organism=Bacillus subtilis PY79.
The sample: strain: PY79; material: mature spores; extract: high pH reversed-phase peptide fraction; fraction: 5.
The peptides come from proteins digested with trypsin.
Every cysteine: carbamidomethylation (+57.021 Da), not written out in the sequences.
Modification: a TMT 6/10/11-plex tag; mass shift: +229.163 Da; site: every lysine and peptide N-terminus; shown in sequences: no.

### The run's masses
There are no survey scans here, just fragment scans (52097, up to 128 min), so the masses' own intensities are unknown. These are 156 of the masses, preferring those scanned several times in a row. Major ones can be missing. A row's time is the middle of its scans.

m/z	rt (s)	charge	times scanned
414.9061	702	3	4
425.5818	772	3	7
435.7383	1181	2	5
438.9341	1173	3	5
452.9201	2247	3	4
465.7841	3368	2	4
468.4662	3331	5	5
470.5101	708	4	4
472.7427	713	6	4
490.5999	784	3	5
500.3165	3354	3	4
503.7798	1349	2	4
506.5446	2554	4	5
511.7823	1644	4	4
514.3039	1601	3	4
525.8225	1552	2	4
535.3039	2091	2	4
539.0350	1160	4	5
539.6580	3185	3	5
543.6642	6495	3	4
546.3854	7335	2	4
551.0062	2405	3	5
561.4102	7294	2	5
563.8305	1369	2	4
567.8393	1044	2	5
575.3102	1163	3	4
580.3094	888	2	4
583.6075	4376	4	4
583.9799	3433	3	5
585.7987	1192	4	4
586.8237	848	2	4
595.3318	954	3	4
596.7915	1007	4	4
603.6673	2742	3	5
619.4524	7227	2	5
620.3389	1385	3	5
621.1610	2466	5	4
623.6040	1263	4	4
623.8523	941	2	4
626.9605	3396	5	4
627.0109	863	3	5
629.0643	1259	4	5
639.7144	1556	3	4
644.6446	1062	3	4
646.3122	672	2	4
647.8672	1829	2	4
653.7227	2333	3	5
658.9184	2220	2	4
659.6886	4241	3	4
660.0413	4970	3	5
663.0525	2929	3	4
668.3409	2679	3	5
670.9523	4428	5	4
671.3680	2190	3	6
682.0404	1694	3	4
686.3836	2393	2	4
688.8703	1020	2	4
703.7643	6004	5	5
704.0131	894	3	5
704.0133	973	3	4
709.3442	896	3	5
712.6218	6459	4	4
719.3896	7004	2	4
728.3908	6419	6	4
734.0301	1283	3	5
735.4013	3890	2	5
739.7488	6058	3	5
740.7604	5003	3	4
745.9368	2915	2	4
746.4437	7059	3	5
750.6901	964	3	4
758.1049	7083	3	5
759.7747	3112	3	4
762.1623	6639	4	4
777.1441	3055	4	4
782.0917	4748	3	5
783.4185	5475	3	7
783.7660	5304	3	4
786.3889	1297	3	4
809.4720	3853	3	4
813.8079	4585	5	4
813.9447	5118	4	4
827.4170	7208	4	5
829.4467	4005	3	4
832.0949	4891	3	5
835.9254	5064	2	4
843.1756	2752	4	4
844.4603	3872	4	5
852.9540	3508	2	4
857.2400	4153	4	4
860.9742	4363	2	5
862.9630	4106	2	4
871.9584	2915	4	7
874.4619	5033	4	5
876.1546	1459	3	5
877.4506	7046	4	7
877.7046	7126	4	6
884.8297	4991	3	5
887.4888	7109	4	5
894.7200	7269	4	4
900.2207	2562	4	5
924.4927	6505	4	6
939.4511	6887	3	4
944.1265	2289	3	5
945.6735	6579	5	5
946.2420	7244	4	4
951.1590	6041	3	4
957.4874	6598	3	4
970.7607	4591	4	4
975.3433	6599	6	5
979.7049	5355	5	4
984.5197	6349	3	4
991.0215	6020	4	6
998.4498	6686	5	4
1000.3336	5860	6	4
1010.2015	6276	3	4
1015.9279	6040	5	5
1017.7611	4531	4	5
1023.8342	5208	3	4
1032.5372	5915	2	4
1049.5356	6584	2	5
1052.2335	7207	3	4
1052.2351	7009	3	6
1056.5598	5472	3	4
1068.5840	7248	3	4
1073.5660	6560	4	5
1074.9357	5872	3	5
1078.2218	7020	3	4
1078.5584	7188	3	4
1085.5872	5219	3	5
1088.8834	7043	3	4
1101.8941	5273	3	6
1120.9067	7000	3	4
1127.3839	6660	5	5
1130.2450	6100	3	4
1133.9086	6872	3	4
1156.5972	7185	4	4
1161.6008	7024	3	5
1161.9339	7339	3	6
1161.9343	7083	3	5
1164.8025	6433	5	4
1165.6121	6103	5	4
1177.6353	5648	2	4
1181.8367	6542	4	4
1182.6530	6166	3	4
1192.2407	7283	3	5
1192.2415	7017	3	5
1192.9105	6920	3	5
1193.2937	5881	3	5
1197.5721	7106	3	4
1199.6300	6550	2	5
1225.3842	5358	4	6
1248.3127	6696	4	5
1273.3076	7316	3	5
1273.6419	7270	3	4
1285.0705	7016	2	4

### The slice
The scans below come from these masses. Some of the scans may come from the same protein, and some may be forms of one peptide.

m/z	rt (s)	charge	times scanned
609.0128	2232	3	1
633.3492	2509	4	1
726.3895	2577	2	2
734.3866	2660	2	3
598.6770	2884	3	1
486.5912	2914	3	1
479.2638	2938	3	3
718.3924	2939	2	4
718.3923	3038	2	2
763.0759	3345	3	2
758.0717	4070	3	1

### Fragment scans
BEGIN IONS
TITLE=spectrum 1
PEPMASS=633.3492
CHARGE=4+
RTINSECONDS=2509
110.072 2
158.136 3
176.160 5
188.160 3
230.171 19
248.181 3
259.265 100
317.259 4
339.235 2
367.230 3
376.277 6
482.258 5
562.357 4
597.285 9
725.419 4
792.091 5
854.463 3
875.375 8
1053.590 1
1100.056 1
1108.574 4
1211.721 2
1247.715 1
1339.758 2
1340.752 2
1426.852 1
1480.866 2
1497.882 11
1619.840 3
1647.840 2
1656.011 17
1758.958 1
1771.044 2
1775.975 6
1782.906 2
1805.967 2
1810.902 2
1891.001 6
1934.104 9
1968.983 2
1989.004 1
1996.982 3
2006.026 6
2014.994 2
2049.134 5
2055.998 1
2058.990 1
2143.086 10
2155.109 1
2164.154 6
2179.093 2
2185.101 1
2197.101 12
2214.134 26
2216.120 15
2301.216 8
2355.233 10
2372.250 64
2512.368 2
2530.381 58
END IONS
Explained peaks: 376.277 is y1, 562.357 is y2, 725.419 is y3, 854.463 is y4, 1211.721 is y5, 1656.011 is y7, 1771.044 is y8, 1934.104 is y9, 2049.134 is y10, 2164.154 is y11, 367.230 is b1, 482.258 is b2, 597.285 is b3, 875.375 is b5, 1805.967 is b9, 2155.109 is b11, 339.235 is a1, 2530.381 is precursor, 110.072 is Imm-H, 230.171 is whole tag
Candidate peptides:
#1 HDDYDSKKEYWK: 99%
From: Spore coat protein G (cotG, P39801)

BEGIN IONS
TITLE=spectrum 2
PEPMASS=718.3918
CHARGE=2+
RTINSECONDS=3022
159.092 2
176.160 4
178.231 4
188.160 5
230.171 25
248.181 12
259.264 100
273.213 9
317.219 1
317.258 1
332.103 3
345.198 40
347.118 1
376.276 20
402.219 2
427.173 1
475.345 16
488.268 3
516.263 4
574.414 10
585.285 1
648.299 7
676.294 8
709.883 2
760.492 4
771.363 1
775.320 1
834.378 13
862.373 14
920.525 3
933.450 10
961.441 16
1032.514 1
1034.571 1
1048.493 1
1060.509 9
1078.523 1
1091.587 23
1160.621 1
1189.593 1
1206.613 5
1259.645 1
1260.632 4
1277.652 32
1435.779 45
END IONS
Explained peaks: 376.276 is y1, 475.345 is y2, 574.414 is y3, 760.492 is y4, 920.525 is y5, 1034.571 is y6, 1091.587 is y7, 345.198 is b1, 402.219 is b2, 516.263 is b3, 676.294 is b4, 862.373 is b5, 961.441 is b6, 1060.509 is b7, 488.268 is a3, 648.299 is a4, 834.378 is a5, 933.450 is a6, 1032.514 is a7, 709.883 is precursor-NH3^2, 1435.779 is precursor, 332.103 is int(GNC), 159.092 is Imm-W, 230.171 is whole tag
Candidate peptides:
#1 DGNCWVVK: 99%
From: Spore coat protein G (cotG, P39801)

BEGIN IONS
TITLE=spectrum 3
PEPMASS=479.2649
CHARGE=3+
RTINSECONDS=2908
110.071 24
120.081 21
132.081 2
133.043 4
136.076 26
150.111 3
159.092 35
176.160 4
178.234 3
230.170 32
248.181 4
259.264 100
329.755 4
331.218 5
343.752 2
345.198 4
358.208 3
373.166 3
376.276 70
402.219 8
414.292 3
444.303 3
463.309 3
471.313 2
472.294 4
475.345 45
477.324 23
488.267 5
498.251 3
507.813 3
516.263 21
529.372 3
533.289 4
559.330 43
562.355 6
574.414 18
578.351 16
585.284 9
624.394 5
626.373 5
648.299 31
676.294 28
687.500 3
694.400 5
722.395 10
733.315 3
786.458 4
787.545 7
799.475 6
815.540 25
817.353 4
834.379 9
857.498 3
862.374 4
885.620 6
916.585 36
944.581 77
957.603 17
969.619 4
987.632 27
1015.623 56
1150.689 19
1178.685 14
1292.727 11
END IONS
Same neutral mass as scan 2, in a different charge state, but 2 min earlier. Recurring here: scan 2's b1, b2, b3, b4, b5, y1, y2 and y3.
Explained peaks: 376.276 is y1, 475.345 is y2, 574.414 is y3, 345.198 is b1, 402.219 is b2, 516.263 is b3, 676.294 is b4, 862.374 is b5, 498.251 is b3-H2O, 488.267 is a3, 648.299 is a4, 834.379 is a5, 133.043 is Imm-C(cam), 159.092 is Imm-W, 230.170 is whole tag
Candidate peptides:
#1 DGNCWVVK: 99%
From: Spore coat protein G (cotG, P39801)
Likely co-fragmented peptide: KVEEAYNFTK, 4+, precursor 479.78. Ions: 477.324 is y2, 624.394 is y3, 815.540 is b3, 944.581 is b4, 1015.623 is b5, 1178.685 is b6, 1292.727 is b7

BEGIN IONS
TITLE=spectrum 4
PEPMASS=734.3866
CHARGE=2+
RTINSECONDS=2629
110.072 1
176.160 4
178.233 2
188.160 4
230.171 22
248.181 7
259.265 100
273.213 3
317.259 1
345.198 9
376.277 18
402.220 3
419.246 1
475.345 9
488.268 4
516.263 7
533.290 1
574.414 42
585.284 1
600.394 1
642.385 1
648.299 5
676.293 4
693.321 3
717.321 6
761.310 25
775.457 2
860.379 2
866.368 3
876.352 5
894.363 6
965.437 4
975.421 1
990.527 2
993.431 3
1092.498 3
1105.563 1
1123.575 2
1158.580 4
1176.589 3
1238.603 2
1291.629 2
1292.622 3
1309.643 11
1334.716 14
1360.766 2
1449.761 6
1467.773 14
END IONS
Against scan 3, the neutral mass is about 31.99 Da heavier. Recurring here: scan 3's b1, b2, b3, b4, y1, y2 and y3. Moved by the same mass: that scan's b5 to 894.363.
Explained peaks: 376.277 is y1, 475.345 is y2, 574.414 is y3, 1123.575 is y7, 345.198 is b1, 402.220 is b2, 516.263 is b3, 676.293 is b4, 894.363 is b5, 993.431 is b6, 1092.498 is b7, 775.457 is y4-NH3, 876.352 is b5-H2O, 975.421 is b6-H2O, 488.268 is a3, 648.299 is a4, 866.368 is a5, 965.437 is a6, 1467.773 is precursor, 230.171 is whole tag
Candidate peptides:
#1 DGNCW(diox)VVK: 90%
From: Spore coat protein G (cotG, P39801)

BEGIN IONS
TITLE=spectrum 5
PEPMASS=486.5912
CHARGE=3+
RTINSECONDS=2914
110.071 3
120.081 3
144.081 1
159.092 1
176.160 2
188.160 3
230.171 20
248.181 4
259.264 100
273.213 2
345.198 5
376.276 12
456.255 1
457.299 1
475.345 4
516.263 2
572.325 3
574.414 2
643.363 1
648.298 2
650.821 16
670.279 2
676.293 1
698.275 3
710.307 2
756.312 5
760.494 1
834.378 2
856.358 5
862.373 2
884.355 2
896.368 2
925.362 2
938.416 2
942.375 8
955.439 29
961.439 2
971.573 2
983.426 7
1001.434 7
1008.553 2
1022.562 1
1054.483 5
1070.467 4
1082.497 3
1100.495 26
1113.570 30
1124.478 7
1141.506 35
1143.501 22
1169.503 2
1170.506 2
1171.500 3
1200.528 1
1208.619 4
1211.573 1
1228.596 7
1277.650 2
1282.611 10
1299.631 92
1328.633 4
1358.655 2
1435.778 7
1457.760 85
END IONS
Explained peaks: no assignments
Candidate peptides: unassigned

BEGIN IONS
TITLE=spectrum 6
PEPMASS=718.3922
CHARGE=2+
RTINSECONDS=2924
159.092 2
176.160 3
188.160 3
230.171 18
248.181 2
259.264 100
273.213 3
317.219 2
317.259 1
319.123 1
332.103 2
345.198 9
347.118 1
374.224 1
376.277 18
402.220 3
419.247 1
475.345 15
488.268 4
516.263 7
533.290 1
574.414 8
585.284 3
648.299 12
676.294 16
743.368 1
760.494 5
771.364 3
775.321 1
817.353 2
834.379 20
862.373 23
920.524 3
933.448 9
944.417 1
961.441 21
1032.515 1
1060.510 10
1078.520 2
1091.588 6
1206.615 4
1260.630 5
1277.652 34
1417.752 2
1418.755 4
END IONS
Same precursor as scan 2, but 2 min earlier. Recurring here: scan 2's b6, b7, y1, y2, y3, y4, y5 and y7.
Explained peaks: 376.277 is y1, 475.345 is y2, 574.414 is y3, 760.494 is y4, 920.524 is y5, 1091.588 is y7, 345.198 is b1, 402.220 is b2, 516.263 is b3, 676.294 is b4, 862.373 is b5, 961.441 is b6, 1060.510 is b7, 944.417 is b6-NH3, 374.224 is a2, 488.268 is a3, 648.299 is a4, 834.379 is a5, 933.448 is a6, 1032.515 is a7, 332.103 is int(GNC), 159.092 is Imm-W, 230.171 is whole tag
Candidate peptides:
#1 DGNCWVVK: 99%
From: Spore coat protein G (cotG, P39801)

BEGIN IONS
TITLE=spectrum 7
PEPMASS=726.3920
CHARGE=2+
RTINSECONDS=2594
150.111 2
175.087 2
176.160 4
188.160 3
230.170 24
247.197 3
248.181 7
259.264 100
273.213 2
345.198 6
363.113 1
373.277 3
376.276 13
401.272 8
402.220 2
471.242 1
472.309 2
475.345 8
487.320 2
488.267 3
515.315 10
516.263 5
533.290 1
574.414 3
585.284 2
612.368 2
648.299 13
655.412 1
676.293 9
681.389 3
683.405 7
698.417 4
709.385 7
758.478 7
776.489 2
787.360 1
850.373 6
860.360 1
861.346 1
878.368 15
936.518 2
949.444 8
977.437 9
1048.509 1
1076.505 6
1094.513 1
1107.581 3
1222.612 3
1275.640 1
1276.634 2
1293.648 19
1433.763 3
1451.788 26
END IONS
Relative to scan 3, this peptide measures about 16.00 Da heavier. Recurring here: scan 3's b1, b2, b3, b4, y1, y2 and y3. Moved by the same mass: that scan's b5 to 878.368.
Explained peaks: 376.276 is y1, 475.345 is y2, 574.414 is y3, 776.489 is y4, 936.518 is y5, 1107.581 is y7, 345.198 is b1, 402.220 is b2, 516.263 is b3, 676.293 is b4, 878.368 is b5, 977.437 is b6, 1076.505 is b7, 758.478 is y4-H2O, 860.360 is b5-H2O, 861.346 is b5-NH3, 488.267 is a3, 648.299 is a4, 850.373 is a5, 949.444 is a6, 1048.509 is a7, 230.170 is whole tag
Candidate peptides:
#1 DGNCW(ox)VVK: 90%
From: Spore coat protein G (cotG, P39801)

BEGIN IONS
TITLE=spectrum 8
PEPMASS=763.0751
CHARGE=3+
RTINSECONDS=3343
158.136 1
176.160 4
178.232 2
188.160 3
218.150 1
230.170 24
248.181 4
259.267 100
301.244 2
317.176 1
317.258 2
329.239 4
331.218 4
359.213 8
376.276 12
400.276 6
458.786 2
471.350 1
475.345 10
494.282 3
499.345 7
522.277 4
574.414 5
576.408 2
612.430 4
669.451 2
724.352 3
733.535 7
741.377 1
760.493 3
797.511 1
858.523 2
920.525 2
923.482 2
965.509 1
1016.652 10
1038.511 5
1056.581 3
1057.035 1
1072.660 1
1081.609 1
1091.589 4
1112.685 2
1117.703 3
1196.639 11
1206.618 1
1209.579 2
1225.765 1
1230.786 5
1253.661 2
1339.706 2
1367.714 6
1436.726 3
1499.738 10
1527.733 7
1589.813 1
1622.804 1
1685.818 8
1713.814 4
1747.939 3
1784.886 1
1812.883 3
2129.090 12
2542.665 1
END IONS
Relative to scan 7, this peptide measures about 835.43 Da heavier. Recurring here: scan 7's y1, y2 and y3. Shifted by that mass: that scan's b5 to 1713.814 (b9 here), b6 to 1812.883 (b10 here).
Explained peaks: 376.276 is y1, 475.345 is y2, 574.414 is y3, 760.493 is y4, 920.525 is y5, 1091.589 is y7, 1206.618 is y8, 359.213 is b1, 522.277 is b2, 724.352 is b3, 1081.609 is b4, 1196.639 is b5, 1253.661 is b6, 1367.714 is b7, 1527.733 is b8, 1713.814 is b9, 1812.883 is b10, 1747.939 is y10-H2O, 331.218 is a1, 494.282 is a2, 1339.706 is a7, 1499.738 is a8, 1685.818 is a9, 1784.886 is a10, 230.170 is whole tag
Candidate peptides:
#1 EYW(ox)KDGNCWVVK: 90%
From: Spore coat protein G (cotG, P39801)

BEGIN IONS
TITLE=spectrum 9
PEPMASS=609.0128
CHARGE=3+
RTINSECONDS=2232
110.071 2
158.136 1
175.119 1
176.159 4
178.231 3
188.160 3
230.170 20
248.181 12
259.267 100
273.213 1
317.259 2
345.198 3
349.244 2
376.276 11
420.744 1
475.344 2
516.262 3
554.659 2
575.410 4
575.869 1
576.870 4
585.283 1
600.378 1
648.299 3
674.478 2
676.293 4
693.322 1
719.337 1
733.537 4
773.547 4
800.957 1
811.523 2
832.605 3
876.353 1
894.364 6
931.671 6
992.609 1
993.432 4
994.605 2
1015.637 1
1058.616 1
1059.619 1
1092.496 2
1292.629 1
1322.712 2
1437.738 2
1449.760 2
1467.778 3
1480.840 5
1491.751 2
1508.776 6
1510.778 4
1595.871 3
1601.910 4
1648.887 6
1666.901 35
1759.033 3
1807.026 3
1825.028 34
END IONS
Relative to scan 4, the neutral mass is about 357.26 Da heavier. The peaks in common include that scan's b1, b3, b4, b5, b6, b7 and y1. Moved by the same mass: scan 4's y2 to 832.605 (y3 here), y3 to 931.671 (y4 here), y7 to 1480.840 (y8 here).
Explained peaks: 376.276 is y1, 733.537 is y2, 832.605 is y3, 931.671 is y4, 1480.840 is y8, 345.198 is b1, 516.262 is b3, 676.293 is b4, 894.364 is b5, 993.432 is b6, 1092.496 is b7, 1449.760 is b8, 876.353 is b5-H2O, 648.299 is a4, 1825.028 is precursor, 230.170 is whole tag
Candidate peptides:
#1 DGNCW(diox)VVKK: 90%
From: Spore coat protein G (cotG, P39801)

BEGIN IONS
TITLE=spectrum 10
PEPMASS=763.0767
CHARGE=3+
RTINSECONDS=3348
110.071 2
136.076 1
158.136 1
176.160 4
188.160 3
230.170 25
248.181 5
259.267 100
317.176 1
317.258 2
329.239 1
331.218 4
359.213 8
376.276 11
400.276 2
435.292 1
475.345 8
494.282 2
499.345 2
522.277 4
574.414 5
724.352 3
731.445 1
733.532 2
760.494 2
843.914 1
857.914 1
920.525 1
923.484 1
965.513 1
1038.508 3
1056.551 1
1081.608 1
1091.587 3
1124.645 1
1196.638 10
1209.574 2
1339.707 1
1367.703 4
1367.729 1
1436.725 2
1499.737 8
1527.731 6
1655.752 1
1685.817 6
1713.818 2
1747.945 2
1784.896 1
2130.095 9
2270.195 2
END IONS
The same precursor as scan 8 and at about the same time. Recurring here: that scan's b8, b9, y1, y2, y3, y4, y5 and y7.
Explained peaks: 376.276 is y1, 475.345 is y2, 574.414 is y3, 760.494 is y4, 920.525 is y5, 1091.587 is y7, 359.213 is b1, 522.277 is b2, 724.352 is b3, 1081.608 is b4, 1196.638 is b5, 1367.703 is b7, 1527.731 is b8, 1713.818 is b9, 1747.945 is y10-H2O, 331.218 is a1, 494.282 is a2, 1339.707 is a7, 1499.737 is a8, 1685.817 is a9, 136.076 is Imm-Y, 230.170 is whole tag
Candidate peptides:
#1 EYW(ox)KDGNCWVVK: 90%
From: Spore coat protein G (cotG, P39801)

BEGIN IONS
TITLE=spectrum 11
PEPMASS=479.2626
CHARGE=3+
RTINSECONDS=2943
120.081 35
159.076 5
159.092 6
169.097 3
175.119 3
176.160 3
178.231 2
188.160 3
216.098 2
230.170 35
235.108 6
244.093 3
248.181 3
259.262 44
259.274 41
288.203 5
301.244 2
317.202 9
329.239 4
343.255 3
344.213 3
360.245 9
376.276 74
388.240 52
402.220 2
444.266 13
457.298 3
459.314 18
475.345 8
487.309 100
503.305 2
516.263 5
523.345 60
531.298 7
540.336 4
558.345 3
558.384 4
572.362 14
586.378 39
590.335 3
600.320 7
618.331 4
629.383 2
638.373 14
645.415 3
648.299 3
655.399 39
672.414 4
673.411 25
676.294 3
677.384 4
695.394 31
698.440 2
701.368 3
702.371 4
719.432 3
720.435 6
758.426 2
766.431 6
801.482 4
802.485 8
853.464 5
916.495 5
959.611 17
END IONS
The same neutral mass as scan 2, in a different charge state. Shared peaks include scan 2's b2, b3, b4, y1 and y2.
Explained peaks: 376.276 is y1, 475.345 is y2, 402.220 is b2, 516.263 is b3, 676.294 is b4, 317.202 is a1, 648.299 is a4, 159.092 is Imm-W, 230.170 is whole tag
Candidate peptides:
#1 DGNCWVVK: 90%
From: Spore coat protein G (cotG, P39801)

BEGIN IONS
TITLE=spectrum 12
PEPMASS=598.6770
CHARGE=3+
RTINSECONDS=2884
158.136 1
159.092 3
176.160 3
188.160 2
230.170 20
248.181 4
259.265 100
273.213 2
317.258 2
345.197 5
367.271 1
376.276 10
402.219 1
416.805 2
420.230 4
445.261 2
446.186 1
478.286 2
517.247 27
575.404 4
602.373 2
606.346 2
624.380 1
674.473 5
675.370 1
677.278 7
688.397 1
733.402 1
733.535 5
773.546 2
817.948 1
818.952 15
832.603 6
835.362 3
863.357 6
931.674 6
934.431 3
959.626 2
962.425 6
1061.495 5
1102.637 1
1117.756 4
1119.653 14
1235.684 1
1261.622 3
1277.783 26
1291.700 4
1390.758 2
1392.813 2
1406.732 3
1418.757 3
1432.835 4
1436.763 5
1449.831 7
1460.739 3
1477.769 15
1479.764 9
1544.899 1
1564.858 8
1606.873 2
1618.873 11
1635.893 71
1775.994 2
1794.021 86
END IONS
Compared with scan 9, the neutral mass is about 31.01 Da lighter. Shared peaks include that scan's b1, y1, y2, y3 and y4. Moved by the same mass: that scan's b5 to 863.357, b6 to 962.425, b7 to 1061.495, b8 to 1418.757, y8 to 1449.831.
Explained peaks: 376.276 is y1, 733.535 is y2, 367.271 is y2^2, 832.603 is y3, 416.805 is y3^2, 931.674 is y4, 1117.756 is y5, 1277.783 is y6, 1392.813 is y7, 1449.831 is y8, 345.197 is b1, 402.219 is b2, 517.247 is b3, 677.278 is b4, 863.357 is b5, 962.425 is b6, 1061.495 is b7, 1418.757 is b8, 688.397 is y7-NH3^2, 835.362 is a5, 934.431 is a6, 1390.758 is a8, 1794.021 is precursor, 446.186 is int(CWV), 159.092 is Imm-W, 230.170 is whole tag
Candidate peptides:
#1 DGN(deam)CWVVKK: 99%
From: Spore coat protein G (cotG, P39801)

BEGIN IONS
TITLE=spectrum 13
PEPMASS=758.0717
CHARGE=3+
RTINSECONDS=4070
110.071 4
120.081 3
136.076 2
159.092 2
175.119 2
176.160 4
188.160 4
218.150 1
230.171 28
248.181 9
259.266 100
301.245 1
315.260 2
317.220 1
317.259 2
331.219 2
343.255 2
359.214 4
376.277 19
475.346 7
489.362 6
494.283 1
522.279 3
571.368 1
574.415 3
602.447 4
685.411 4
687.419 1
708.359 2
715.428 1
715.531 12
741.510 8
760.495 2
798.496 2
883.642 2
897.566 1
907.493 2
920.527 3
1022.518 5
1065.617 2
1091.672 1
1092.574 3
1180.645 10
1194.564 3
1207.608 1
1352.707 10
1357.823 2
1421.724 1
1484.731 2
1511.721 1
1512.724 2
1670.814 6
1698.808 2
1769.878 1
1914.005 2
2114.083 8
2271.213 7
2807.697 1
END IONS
Relative to scan 8, the neutral mass is about 15.01 Da lighter. Recurring here: that scan's b1, b2, y1, y2, y3, y4 and y5. Moved by the same mass: that scan's b7 to 1352.707, b8 to 1512.724, b9 to 1698.808.
Explained peaks: 376.277 is y1, 475.346 is y2, 574.415 is y3, 760.495 is y4, 920.527 is y5, 1092.574 is y7, 1207.608 is y8, 1914.005 is y11, 359.214 is b1, 522.279 is b2, 708.359 is b3, 1065.617 is b4, 1180.645 is b5, 1352.707 is b7, 1512.724 is b8, 1698.808 is b9, 331.219 is a1, 494.283 is a2, 1484.731 is a8, 1670.814 is a9, 136.076 is Imm-Y, 159.092 is Imm-W, 230.171 is whole tag
Candidate peptides:
#1 EYWKDGN(deam)CWVVK: 98%
From: Spore coat protein G (cotG, P39801)

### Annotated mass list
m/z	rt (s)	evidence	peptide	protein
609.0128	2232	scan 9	DGNCW(diox)VVKK	cotG
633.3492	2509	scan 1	HDDYDSKKEYWK	cotG
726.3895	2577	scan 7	DGNCW(ox)VVK	cotG
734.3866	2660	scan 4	DGNCW(diox)VVK	cotG
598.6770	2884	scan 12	DGN(deam)CWVVKK	cotG
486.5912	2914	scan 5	unknown	-
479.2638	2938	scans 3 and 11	DGNCWVVK	cotG
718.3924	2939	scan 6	DGNCWVVK	cotG
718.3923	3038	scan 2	DGNCWVVK	cotG
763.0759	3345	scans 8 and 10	EYW(ox)KDGNCWVVK	cotG
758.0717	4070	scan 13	EYWKDGN(deam)CWVVK	cotG

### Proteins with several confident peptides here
- Scans 1, 2, 3, 4, 6, 7, 8, 9, 10, 11, 12 and 13: 4 peptides of Spore coat protein G (cotG, P39801). These scans cover residues 172-192 of its 195 residues.